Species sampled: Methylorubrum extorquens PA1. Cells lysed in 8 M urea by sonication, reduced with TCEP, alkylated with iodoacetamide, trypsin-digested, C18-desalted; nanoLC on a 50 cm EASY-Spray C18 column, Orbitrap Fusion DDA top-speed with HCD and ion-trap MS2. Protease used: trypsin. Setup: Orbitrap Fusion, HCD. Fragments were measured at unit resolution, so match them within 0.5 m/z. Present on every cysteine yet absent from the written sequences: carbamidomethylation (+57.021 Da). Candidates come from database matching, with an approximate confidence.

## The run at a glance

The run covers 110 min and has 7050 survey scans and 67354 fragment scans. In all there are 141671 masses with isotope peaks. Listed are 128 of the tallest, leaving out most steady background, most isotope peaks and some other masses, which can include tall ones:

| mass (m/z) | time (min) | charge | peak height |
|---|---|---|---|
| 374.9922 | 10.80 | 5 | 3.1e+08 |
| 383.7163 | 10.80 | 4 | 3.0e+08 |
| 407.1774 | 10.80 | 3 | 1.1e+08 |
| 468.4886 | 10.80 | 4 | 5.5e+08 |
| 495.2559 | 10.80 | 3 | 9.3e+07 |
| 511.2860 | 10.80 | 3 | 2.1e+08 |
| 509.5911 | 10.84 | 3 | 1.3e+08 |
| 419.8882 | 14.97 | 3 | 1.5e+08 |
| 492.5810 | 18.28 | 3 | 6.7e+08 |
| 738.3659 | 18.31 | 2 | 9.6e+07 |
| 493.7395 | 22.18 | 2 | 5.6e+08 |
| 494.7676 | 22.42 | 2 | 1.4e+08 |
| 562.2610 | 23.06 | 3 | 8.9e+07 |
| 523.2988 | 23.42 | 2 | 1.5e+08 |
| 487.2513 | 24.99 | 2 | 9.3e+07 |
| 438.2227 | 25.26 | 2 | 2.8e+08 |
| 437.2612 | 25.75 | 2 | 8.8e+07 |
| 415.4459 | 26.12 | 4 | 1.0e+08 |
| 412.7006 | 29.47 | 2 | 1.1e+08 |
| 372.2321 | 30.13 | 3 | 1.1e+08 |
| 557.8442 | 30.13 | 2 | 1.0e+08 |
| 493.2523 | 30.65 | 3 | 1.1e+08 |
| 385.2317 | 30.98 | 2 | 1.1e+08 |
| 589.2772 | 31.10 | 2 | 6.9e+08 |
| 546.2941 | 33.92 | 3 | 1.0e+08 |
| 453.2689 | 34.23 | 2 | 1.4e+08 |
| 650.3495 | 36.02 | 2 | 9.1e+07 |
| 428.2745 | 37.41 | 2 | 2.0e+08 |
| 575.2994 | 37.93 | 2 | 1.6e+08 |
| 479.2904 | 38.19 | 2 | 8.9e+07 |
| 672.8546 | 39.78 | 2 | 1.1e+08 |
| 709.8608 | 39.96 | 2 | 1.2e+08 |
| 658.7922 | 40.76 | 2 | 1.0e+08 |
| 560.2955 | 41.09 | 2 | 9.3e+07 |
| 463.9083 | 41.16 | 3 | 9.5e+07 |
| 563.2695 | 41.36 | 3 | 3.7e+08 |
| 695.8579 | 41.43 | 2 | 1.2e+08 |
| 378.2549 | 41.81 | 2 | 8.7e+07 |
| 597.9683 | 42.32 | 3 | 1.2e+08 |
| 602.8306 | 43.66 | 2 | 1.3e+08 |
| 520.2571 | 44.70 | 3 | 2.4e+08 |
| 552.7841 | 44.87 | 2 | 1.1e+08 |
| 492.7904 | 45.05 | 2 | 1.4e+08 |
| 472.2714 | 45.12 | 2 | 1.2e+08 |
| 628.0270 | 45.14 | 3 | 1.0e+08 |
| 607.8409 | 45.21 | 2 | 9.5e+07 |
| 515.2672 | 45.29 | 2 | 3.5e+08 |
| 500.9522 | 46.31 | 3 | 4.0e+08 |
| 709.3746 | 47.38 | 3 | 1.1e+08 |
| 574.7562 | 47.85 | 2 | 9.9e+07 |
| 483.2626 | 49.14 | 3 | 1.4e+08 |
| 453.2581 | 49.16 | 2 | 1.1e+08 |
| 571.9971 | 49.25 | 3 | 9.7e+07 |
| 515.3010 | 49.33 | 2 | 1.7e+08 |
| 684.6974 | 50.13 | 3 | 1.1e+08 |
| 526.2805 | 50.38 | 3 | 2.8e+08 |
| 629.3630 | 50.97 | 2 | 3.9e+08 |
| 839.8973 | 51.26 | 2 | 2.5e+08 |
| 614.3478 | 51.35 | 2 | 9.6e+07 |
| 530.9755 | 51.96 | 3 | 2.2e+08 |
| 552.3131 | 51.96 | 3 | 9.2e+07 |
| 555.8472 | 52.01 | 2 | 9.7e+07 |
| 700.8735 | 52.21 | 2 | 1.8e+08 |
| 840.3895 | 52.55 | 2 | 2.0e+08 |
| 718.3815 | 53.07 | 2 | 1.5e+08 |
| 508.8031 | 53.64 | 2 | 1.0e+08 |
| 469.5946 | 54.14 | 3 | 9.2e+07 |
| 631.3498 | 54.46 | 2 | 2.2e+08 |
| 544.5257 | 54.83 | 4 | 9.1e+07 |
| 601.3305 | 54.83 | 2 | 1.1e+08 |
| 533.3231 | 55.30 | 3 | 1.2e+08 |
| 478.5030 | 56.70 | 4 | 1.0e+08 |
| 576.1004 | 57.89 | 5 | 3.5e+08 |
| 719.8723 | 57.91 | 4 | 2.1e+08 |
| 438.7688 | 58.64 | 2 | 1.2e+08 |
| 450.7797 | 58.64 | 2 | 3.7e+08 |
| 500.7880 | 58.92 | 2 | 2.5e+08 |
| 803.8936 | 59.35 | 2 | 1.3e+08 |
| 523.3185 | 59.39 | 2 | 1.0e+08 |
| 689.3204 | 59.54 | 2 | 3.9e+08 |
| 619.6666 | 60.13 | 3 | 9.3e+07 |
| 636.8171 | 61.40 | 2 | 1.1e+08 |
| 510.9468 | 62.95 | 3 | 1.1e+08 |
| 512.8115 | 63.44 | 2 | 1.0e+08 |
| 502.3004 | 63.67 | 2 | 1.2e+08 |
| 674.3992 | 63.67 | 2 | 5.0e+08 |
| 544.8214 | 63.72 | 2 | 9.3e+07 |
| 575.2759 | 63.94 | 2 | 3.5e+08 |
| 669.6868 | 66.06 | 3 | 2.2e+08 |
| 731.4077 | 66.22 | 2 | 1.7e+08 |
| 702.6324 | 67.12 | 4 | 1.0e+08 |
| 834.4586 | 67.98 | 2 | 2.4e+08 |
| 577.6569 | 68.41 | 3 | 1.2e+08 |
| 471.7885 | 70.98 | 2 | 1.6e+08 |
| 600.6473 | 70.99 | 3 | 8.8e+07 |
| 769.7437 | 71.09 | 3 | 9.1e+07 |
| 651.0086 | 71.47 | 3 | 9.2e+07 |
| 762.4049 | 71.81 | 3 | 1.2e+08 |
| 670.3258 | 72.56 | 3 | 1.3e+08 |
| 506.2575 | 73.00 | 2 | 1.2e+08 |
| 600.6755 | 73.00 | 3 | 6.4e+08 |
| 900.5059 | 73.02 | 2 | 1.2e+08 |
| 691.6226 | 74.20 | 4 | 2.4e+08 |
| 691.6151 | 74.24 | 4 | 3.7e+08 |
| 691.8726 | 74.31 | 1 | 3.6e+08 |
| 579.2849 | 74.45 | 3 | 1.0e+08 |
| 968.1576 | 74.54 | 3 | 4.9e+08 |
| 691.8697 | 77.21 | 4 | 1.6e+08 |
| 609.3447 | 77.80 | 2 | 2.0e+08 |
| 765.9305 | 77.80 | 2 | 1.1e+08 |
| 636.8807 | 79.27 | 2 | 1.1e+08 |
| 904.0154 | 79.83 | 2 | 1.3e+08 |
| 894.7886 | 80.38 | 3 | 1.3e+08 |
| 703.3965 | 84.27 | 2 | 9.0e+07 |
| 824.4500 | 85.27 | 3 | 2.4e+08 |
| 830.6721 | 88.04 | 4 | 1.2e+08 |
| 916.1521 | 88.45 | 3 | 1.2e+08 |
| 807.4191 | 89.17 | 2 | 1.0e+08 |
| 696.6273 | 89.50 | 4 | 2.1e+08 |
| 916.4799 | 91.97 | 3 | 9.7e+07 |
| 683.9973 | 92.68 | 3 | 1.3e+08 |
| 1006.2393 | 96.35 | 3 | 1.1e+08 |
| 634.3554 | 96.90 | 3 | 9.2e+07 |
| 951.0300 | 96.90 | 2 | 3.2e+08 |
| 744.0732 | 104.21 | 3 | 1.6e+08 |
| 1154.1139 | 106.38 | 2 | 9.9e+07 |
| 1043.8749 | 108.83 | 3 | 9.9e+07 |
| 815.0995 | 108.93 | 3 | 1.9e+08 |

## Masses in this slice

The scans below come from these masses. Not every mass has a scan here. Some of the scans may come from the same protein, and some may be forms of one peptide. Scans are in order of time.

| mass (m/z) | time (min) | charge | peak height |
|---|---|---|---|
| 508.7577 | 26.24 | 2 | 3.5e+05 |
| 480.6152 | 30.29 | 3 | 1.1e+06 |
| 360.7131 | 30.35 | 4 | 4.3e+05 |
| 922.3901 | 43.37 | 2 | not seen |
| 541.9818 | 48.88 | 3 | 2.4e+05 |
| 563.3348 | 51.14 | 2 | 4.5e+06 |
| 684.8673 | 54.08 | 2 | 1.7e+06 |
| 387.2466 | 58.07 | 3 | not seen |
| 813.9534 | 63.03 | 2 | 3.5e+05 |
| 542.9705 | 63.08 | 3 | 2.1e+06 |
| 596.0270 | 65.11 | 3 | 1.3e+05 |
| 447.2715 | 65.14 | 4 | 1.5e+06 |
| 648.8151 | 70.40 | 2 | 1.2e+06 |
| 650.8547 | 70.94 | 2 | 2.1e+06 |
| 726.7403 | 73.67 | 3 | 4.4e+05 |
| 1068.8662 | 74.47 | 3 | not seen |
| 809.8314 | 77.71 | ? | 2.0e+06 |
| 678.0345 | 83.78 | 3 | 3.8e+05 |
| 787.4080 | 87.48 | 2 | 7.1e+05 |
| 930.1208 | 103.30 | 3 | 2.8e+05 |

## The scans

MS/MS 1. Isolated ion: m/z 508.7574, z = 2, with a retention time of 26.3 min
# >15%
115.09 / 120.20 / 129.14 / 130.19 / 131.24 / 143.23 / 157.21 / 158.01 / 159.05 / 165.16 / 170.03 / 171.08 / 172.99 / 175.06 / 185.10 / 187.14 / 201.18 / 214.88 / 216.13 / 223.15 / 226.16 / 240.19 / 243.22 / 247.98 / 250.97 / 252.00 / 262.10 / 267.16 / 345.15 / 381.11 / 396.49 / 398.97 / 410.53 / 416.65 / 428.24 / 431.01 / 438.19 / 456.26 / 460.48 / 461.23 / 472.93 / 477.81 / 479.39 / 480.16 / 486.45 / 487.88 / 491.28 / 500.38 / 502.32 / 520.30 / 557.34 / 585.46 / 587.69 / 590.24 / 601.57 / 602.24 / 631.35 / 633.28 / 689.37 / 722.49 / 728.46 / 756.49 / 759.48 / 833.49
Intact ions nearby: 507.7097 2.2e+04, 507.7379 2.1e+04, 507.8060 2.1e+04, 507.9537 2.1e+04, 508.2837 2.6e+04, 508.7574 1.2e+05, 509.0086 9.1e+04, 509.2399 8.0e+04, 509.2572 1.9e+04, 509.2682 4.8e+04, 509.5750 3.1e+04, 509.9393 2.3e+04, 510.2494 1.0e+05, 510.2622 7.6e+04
Marked peaks: no assignments
Match: no reliable match

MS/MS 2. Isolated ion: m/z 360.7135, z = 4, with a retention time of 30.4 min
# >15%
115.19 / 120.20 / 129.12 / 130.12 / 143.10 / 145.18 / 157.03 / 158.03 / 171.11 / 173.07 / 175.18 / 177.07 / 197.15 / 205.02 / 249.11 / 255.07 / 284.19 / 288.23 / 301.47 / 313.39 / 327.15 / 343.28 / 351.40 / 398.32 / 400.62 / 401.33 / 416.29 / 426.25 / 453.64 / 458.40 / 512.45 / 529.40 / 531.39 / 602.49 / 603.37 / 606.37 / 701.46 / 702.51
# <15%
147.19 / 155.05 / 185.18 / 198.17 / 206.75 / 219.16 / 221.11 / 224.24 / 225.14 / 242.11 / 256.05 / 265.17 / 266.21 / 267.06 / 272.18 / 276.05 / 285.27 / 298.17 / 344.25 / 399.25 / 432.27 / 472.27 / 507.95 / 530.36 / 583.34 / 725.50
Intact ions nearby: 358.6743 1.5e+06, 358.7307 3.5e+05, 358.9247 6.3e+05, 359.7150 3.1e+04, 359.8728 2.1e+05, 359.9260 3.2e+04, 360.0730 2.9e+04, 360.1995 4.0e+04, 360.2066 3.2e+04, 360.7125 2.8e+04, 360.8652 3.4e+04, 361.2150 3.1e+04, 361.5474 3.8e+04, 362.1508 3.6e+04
Marked peaks:
175.18 → y1
224.24 → b2-H2O
242.11 → b2
276.05 → y2
313.39 → b3
343.28 → y6^2+
400.62 → y11^3+ or y7^2+
426.25 → b4
432.27 → y4
458.40 → y8^2+
507.95 → y9^2+
529.40 → y5
530.36 → y5 isotope
Match: KLALVDDRPGVTR [99%]
Source protein: GTPase Der (engA, A0A1S1P018, Methylorubrum extorquens)

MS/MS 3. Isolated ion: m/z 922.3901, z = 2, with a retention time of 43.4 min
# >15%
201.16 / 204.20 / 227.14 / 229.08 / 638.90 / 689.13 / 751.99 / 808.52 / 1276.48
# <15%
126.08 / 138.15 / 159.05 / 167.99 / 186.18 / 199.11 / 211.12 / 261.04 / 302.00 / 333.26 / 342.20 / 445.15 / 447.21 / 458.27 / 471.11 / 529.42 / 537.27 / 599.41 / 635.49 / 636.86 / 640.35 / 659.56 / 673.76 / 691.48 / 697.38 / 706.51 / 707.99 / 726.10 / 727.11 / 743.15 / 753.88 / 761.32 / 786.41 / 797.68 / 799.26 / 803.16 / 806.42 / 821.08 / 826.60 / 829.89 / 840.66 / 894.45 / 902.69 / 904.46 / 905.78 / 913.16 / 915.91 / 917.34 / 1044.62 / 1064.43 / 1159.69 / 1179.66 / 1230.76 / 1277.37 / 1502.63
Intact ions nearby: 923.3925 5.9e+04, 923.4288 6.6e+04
Marked peaks:
186.18 → y2-H2O
201.16 → a2
204.20 → y2
211.12 → b2-H2O
229.08 → b2
261.04 → y3
342.20 → b3
447.21 → y5
638.90 → y12^2+
691.48 → y7
751.99 → y14^2+
806.42 → y8
808.52 → y15^2+
917.34 → y9-H2O
1064.43 → y10
1276.48 → y12
1277.37 → y12 isotope
1502.63 → y14
Match: EVLPEPDEEDEDGEGGK [99%]
Source protein: GTPase Der (engA, A0A1S1P018, Methylorubrum extorquens)

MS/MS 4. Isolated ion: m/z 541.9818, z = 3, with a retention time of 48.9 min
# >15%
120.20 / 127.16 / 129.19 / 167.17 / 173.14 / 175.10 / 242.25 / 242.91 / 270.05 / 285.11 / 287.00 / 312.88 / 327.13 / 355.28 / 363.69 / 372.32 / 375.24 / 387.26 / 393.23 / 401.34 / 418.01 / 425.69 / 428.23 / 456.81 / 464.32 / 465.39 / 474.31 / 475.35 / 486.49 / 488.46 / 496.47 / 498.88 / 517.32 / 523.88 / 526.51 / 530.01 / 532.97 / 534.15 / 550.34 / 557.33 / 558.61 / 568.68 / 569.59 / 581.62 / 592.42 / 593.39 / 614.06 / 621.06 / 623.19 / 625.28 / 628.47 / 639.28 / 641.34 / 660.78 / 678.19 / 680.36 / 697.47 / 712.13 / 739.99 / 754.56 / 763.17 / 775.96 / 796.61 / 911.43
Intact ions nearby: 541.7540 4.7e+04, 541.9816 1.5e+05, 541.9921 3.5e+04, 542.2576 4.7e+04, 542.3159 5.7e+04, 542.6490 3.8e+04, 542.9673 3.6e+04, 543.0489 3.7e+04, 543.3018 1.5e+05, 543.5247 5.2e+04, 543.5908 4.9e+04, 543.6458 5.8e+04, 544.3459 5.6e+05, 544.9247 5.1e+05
Marked peaks:
175.10 → y1
242.25 → a2
387.26 → y3
486.49 → y4
498.88 → b9^2+
534.15 → b10^2+
557.33 → y5
628.47 → y6
641.34 → b6
678.19 → y13^2+
754.56 → b7
Match: IRAQDGINQAAVVLR [99%]
Source protein: Amino acid adenylation domain-containing protein (KEC54_22370, A0AAX3WCI5, Methylorubrum extorquens)

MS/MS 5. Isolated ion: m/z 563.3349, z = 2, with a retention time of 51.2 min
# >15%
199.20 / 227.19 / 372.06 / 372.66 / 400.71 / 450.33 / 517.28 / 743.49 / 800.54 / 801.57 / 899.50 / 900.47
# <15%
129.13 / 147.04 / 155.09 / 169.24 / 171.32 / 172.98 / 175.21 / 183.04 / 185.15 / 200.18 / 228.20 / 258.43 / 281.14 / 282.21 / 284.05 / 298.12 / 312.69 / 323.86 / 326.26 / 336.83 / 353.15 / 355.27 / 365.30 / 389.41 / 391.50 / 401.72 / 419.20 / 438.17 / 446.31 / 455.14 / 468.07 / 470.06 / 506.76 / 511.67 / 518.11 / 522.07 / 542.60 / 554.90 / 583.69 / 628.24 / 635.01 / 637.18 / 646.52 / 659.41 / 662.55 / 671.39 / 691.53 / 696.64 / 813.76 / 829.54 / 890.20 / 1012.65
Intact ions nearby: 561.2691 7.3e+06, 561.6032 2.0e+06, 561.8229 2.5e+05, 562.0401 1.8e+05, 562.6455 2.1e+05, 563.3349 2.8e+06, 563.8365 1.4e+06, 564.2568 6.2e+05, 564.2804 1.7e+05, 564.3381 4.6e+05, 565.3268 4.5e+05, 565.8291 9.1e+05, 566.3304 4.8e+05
Marked peaks:
175.21 → y1
199.20 → a2
227.19 → b2
323.86 → y6^2+
326.26 → b3
355.27 → a4
365.30 → b4-H2O
372.06 → y7^2+
389.41 → y3
400.71 → y8^2+
446.31 → y4
450.33 → y9^2+
506.76 → y10^2+
517.28 → y5
518.11 → y5 isotope
646.52 → y6
743.49 → y7
800.54 → y8
801.57 → y8 isotope
899.50 → y9
900.47 → y9 isotope
1012.65 → y10
Match: LLVGPEAGITR [99%]
Source protein: GTPase Der (engA, A0A1S1P018, Methylorubrum extorquens)

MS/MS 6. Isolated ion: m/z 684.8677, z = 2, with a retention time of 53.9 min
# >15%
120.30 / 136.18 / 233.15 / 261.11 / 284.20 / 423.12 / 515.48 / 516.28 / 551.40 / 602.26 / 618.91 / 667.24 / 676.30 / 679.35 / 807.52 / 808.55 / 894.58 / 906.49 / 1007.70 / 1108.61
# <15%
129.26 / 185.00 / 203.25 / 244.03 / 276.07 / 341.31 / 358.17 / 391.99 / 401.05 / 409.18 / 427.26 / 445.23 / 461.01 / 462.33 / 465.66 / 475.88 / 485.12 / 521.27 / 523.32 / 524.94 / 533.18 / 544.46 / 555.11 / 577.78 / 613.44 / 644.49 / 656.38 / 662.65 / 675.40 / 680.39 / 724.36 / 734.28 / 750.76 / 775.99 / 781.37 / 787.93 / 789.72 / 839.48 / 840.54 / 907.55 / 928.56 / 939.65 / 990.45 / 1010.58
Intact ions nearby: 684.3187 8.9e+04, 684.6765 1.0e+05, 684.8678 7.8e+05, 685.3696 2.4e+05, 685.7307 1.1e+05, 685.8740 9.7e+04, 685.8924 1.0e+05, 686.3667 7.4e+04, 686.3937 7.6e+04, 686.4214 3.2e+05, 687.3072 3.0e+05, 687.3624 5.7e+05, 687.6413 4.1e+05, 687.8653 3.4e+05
Marked peaks:
120.30 → imm(F)
233.15 → a2
261.11 → b2
276.07 → y2
423.12 → y3
445.23 → b4-H2O
544.46 → b5-H2O
551.40 → y4
679.35 → y5
680.39 → y5 isotope
807.52 → y6
808.55 → y6 isotope
906.49 → y7
907.55 → y7 isotope
928.56 → b8-H2O
1007.70 → y8
1108.61 → y9
Match: LFTTVQQQFTR [99%]
Source protein: Luciferase-like monooxygenase (KEC54_20685, A0AAX3WBB0, Methylorubrum extorquens)

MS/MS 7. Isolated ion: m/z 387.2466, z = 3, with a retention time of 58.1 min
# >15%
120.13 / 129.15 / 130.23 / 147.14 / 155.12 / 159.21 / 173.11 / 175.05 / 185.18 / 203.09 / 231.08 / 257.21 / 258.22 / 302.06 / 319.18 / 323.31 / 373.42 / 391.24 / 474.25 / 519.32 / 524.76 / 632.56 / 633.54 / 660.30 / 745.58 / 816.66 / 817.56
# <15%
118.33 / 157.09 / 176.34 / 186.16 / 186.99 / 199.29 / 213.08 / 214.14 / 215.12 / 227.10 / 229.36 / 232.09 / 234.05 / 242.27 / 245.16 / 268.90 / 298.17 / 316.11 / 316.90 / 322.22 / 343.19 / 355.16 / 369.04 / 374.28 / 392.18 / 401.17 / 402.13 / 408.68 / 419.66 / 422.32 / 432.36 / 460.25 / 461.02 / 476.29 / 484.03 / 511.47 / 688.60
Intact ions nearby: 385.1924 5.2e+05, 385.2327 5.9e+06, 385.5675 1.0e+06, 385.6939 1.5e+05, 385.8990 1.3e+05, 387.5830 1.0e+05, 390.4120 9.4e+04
Marked peaks:
120.13 → imm(F)
129.15 → y1-H2O
147.14 → y1
185.18 → a2
213.08 → b2
373.42 → y6^2+
391.24 → y3
392.18 → y3 isotope
408.68 → y7^2+
474.25 → y8^2+
519.32 → y4
632.56 → y5
745.58 → y6
816.66 → y7
817.56 → y7 isotope
Match: IVMAIIKPFK [99%]
Source protein: Nitrogen regulatory protein P-II (glnK, A0A1S1P2Q9, Methylorubrum extorquens)

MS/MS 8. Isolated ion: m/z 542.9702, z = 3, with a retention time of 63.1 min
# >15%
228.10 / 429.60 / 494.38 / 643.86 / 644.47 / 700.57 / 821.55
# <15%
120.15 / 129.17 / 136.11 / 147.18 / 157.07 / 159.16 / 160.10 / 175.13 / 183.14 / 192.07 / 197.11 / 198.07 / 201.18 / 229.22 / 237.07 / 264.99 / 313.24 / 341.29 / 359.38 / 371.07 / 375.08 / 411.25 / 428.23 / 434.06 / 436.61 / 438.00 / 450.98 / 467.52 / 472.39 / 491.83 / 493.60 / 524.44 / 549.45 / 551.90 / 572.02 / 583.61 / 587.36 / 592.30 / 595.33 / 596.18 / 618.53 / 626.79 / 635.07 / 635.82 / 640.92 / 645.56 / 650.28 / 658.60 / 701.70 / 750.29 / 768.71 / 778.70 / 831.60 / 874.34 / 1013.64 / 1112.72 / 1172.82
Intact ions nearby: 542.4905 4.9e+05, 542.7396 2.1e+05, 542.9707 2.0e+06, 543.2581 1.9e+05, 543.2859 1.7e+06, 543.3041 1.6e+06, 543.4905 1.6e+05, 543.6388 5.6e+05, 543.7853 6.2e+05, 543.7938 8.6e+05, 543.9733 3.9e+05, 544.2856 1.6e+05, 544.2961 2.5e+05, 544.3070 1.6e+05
Marked peaks:
120.15 → imm(F)
129.17 → b2
175.13 → y1
228.10 → b3
341.29 → b4
429.60 → y11^3+
494.38 → y8^2+
551.90 → y9^2+
587.36 → y5
595.33 → y10^2+
643.86 → y11^2+
700.57 → y12^2+
831.60 → y7
Match: AGVLPSDRPFAELVR [99%]
Source protein: GTPase Der (engA, A0A1S1P018, Methylorubrum extorquens)

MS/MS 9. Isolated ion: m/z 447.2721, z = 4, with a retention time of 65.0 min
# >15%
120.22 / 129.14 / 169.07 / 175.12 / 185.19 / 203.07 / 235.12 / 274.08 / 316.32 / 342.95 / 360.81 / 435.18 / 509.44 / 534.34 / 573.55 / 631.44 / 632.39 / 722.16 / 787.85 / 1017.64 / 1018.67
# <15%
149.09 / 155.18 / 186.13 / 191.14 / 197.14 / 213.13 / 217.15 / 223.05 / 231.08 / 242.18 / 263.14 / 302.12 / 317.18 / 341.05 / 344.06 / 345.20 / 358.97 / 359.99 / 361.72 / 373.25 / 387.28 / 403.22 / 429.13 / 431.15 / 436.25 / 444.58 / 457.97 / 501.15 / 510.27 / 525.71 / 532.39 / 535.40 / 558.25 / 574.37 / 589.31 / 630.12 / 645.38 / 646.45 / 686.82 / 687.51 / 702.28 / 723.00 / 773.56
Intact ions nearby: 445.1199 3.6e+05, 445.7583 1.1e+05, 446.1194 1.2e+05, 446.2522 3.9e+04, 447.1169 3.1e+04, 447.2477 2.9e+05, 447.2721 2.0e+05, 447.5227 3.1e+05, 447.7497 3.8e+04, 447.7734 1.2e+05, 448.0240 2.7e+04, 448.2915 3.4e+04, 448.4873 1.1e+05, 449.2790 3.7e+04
Compared with scan 7, this peptide measures about 626.34 Da heavier. Recurring here: that scan's b2. Moved by the same mass, divided by the ion's charge: that scan's y1 to 773.56 (y6 here), y3 to 1017.64 (y8 here), y6^2+ to 686.82 (y11^2+ here), y7^2+ to 722.16 (y12^2+ here), y8^2+ to 787.85 (y13^2+ here).
Marked peaks:
120.22 → imm(F)
175.12 → y1
185.19 → a2
213.13 → b2
274.08 → y2
316.32 → a3
403.22 → y3
509.44 → y8^2+
532.39 → y4
573.55 → y9^2+
630.12 → y10^2+
645.38 → y5
686.82 → y11^2+
722.16 → y12^2+
773.56 → y6
787.85 → y13^2+
1017.64 → y8
1018.67 → y8 isotope
Match: IVMAIIKPFKLEEVR [99%]
Source protein: Nitrogen regulatory protein P-II (glnK, A0A1S1P2Q9, Methylorubrum extorquens)

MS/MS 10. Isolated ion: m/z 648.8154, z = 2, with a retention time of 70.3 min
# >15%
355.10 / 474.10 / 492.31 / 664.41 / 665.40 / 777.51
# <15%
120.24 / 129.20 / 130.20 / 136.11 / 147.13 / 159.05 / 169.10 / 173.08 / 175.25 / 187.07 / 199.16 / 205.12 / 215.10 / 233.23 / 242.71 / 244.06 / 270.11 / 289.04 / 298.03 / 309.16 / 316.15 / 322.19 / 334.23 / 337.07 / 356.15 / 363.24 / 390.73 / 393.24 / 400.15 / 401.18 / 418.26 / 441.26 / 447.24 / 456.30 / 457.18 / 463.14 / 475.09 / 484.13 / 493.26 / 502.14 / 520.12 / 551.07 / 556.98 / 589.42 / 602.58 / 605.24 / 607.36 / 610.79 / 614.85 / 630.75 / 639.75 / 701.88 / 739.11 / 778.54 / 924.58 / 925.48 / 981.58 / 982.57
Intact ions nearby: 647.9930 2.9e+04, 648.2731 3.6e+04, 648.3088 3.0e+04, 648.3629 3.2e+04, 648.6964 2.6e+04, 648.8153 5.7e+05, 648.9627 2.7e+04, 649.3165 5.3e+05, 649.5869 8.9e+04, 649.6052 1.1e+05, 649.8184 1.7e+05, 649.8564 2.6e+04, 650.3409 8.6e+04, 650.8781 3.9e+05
Marked peaks:
120.24 → imm(F)
159.05 → a2
169.10 → b2-H2O
175.25 → y1
187.07 → b2
298.03 → b3-H2O
316.15 → b3
322.19 → y2
355.10 → b4-H2O
356.15 → b4-H2O isotope
393.24 → y3
492.31 → y4
493.26 → y4 isotope
502.14 → b5-H2O
589.42 → y5-H2O
607.36 → y5
664.41 → y6
665.40 → y6 isotope
777.51 → y7
778.54 → y7 isotope
924.58 → y8
925.48 → y8 isotope
981.58 → y9
982.57 → y9 isotope
Match: EGEGFIGDVAFR [99%]
Source protein: GTPase Der (engA, A0A1S1P018, Methylorubrum extorquens)

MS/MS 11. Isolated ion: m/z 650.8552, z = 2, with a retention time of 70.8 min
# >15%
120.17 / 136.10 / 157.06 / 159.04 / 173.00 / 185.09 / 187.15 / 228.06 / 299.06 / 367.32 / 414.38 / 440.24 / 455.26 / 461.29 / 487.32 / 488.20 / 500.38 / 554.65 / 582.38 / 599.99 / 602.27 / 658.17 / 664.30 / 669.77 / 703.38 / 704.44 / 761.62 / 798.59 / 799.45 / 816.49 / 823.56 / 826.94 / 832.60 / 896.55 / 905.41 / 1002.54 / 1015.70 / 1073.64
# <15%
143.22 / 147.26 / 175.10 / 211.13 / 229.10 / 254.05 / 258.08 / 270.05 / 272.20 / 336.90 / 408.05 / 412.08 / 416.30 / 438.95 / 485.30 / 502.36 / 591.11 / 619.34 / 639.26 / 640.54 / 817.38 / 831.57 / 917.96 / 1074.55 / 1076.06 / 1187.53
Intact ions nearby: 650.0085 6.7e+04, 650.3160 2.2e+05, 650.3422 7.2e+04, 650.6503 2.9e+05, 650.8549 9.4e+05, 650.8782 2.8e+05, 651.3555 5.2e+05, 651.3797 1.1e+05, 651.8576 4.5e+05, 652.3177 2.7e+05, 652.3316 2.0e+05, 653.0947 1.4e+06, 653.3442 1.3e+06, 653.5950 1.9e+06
Marked peaks:
157.06 → y1-H2O
159.04 → imm(W)
175.10 → y1
211.13 → b2-NH3
228.06 → b2
299.06 → b3
416.30 → y3
485.30 → b4
487.32 → y4
602.27 → y5
703.38 → y6
704.44 → y6 isotope
799.45 → y7-NH3
816.49 → y7
817.38 → y7 isotope
1002.54 → y8
1073.64 → y9
1074.55 → y9 isotope
1187.53 → y10
Match: INAWLTDALQR [99%]
Source protein: GTPase Der (engA, A0A1S1P018, Methylorubrum extorquens)

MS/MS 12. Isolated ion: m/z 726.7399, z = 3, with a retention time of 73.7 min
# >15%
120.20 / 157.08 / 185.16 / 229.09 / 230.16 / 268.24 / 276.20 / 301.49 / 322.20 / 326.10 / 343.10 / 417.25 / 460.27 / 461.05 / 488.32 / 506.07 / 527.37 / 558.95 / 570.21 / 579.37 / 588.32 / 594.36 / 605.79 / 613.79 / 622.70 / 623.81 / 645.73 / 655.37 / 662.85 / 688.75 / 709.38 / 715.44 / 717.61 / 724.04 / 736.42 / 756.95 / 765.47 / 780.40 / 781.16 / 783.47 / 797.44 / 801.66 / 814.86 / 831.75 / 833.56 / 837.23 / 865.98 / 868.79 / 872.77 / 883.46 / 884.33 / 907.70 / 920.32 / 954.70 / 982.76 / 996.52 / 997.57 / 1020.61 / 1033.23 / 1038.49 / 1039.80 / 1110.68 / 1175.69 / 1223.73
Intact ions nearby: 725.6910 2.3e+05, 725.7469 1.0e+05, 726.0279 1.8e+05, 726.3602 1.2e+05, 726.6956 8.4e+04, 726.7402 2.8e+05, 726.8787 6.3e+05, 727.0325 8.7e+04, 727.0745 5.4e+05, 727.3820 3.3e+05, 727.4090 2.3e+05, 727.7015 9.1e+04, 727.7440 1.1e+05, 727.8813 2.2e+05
Marked peaks:
157.08 → a2 or y1-H2O
185.16 → b2
229.09 → y2-NH3 or y4^2+
326.10 → y3-NH3
343.10 → y3
417.25 → b4-H2O
488.32 → b5-H2O
506.07 → b5
527.37 → y5
588.32 → y12^2+
623.81 → y13^2+
655.37 → y6
688.75 → y14^2+
709.38 → y7-NH3
724.04 → y15^2+
780.40 → y16^2+ or y8-NH3
797.44 → y8
837.23 → y17^2+
872.77 → y18^2+
997.57 → y20^2+
1033.23 → y21^2+
1038.49 → y11
1175.69 → y12
Match: LASYAILAEAHGALAAQALPAR [99%]
Source protein: Luciferase-like monooxygenase (KEC54_20685, A0AAX3WBB0, Methylorubrum extorquens)

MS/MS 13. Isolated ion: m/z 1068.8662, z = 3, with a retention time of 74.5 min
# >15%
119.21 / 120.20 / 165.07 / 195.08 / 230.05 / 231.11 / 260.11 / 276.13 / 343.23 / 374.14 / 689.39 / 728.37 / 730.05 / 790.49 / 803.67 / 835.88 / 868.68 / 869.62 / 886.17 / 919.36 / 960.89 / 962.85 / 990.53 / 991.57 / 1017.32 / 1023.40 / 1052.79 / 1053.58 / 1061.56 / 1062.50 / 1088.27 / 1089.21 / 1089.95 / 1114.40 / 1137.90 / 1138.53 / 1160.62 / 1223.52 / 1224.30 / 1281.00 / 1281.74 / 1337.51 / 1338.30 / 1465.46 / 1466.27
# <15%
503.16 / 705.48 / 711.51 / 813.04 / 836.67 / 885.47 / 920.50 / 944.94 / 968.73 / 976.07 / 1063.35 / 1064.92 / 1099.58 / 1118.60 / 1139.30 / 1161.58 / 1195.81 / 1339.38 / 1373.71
Marked peaks:
120.20 → imm(F)
276.13 → b2
374.14 → y3
689.39 → y6
790.49 → y7
919.36 → y8
920.50 → y8 isotope
944.94 → y26^3+
990.53 → y9
991.57 → y9 isotope
1023.40 → b18^2+
1061.56 → y10
1062.50 → y10 isotope
1160.62 → y11
1161.58 → y11 isotope
1373.71 → y13
1465.46 → y27^2+
Match: FQPSEQLQRPYAMVGVNVVAAETDAEAQR [90%]
Source protein: Luciferase-like monooxygenase (KEC54_20685, A0AAX3WBB0, Methylorubrum extorquens)

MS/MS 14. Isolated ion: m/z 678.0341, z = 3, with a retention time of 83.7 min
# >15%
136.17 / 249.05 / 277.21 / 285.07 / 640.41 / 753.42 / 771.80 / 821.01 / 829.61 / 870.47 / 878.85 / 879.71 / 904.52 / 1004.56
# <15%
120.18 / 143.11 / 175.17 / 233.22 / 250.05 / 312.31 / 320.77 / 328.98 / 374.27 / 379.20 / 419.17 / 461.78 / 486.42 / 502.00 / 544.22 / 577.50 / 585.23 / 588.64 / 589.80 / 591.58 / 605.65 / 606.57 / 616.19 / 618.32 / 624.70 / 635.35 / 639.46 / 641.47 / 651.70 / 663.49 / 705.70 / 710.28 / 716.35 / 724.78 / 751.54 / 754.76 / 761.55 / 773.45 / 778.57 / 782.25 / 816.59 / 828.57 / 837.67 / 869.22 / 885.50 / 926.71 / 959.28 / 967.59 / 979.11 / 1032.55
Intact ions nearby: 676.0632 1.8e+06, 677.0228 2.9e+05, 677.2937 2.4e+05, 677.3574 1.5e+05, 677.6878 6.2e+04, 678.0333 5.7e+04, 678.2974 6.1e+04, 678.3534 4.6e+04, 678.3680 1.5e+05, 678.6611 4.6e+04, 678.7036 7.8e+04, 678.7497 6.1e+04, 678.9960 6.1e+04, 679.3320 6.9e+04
Marked peaks: no assignments
Match: unassigned

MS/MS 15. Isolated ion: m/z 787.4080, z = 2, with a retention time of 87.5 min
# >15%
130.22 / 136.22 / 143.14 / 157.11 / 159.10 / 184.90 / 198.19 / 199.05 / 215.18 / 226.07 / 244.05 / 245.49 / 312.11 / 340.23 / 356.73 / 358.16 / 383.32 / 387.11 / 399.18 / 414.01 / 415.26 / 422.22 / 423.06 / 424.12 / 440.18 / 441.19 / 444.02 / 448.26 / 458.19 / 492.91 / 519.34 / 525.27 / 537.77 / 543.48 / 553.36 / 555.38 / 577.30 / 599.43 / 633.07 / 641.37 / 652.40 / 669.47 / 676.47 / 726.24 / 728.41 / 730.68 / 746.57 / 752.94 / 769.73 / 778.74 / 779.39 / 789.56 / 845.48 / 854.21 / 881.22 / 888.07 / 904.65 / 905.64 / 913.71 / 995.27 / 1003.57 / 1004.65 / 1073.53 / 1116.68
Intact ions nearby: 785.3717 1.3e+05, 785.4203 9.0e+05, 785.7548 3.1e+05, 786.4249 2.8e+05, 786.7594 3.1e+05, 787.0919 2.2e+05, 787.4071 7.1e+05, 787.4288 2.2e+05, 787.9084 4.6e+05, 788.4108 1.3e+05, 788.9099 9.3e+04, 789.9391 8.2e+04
Marked peaks:
157.11 → y1-H2O
226.07 → b2-H2O
244.05 → b2
340.23 → b3-NH3
448.26 → y4
458.19 → b4
543.48 → a5
553.36 → b5-H2O
577.30 → y5
652.40 → b6-H2O
676.47 → y6
778.74 → prec-H2O^2+
789.56 → y7
904.65 → y8
905.64 → y8 isotope
1003.57 → y9
1116.68 → y10
Match: QDLTIVDLVESEGR [99%]
Source protein: GTPase Der (engA, A0A1S1P018, Methylorubrum extorquens)

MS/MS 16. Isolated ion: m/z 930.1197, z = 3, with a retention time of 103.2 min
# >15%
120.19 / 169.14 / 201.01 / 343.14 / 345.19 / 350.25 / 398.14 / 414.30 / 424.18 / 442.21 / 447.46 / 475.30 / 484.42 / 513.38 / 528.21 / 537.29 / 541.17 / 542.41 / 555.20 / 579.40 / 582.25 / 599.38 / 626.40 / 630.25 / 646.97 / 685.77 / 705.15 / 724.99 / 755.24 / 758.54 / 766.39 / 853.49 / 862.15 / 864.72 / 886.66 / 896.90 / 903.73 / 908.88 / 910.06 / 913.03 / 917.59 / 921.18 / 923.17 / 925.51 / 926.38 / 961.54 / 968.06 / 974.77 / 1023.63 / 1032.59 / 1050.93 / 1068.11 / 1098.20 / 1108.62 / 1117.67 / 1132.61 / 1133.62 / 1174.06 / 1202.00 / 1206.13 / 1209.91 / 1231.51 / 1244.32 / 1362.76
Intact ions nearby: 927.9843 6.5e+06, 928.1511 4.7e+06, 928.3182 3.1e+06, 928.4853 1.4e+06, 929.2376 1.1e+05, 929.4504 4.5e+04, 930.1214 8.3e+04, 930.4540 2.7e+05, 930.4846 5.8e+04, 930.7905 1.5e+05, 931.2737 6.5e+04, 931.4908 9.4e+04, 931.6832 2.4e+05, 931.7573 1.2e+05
Marked peaks:
343.14 → a4
424.18 → b5-H2O
442.21 → b5
537.29 → b6-H2O
555.20 → b6
626.40 → a7
853.49 → y15^2+
864.72 → b18^2+
917.59 → y17^2+
968.06 → y18^2+
1023.63 → y19-H2O^2+
1032.59 → y19^2+
1068.11 → y20^2+
1108.62 → y21-H2O^2+
1117.67 → y21^2+
1132.61 → y10
1133.62 → y10 isotope
1174.06 → y22^2+
1209.91 → y23^2+
1231.51 → y11
1362.76 → y12
Match: AGLEALVAETGADEVMVASAIYDHEAR [99%]
Source protein: a variant or close relative of Luciferase-like monooxygenase (KEC54_20685, A0AAX3WBB0, Methylorubrum extorquens)

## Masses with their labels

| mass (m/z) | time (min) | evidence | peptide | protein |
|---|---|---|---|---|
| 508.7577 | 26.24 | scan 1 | unknown | - |
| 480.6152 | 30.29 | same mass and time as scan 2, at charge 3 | KLALVDDRPGVTR | engA |
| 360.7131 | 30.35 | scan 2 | KLALVDDRPGVTR | engA |
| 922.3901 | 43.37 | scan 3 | EVLPEPDEEDEDGEGGK | engA |
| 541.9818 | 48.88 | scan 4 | IRAQDGINQAAVVLR | Amino acid adenylation domain-containing protein (A0AAX3WCI5) |
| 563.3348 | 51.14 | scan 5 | LLVGPEAGITR | engA |
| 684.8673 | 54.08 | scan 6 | LFTTVQQQFTR | Luciferase-like monooxygenase (A0AAX3WBB0) |
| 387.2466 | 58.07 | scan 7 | IVMAIIKPFK | glnK |
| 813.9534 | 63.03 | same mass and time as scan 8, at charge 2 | AGVLPSDRPFAELVR | engA |
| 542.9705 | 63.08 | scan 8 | AGVLPSDRPFAELVR | engA |
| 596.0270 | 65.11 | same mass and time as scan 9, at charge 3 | IVMAIIKPFKLEEVR | glnK |
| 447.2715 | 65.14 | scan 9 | IVMAIIKPFKLEEVR | glnK |
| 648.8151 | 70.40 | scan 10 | EGEGFIGDVAFR | engA |
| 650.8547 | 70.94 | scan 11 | INAWLTDALQR | engA |
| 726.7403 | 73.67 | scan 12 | LASYAILAEAHGALAAQALPAR | Luciferase-like monooxygenase (A0AAX3WBB0) |
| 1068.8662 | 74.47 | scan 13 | FQPSEQLQRPYAMVGVNVVAAETDAEAQR | Luciferase-like monooxygenase (A0AAX3WBB0) |
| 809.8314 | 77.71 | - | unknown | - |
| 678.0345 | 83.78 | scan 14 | unknown | - |
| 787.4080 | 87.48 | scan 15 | QDLTIVDLVESEGR | engA |
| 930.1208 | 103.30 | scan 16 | AGLEALVAETGADEVMVASAIYDHEAR | a variant or close relative of Luciferase-like monooxygenase (A0AAX3WBB0) |

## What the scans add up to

- Scans 2, 3, 5, 8, 10, 11 and 15: 7 peptides of GTPase Der (engA, A0A1S1P018, Methylorubrum extorquens). These scans cover residues 27-39, 43-54, 95-109, 162-178, 205-215, 278-291 and 363-373 of its 446 residues.
- Scans 6, 12, 13 and 16: 4 peptides of Luciferase-like monooxygenase (KEC54_20685, A0AAX3WBB0, Methylorubrum extorquens) or of its close relatives.
- Scans 7 and 9: 2 peptides of Nitrogen regulatory protein P-II (glnK, A0A1S1P2Q9, Methylorubrum extorquens). These scans cover residues 3-17 of its 112 residues.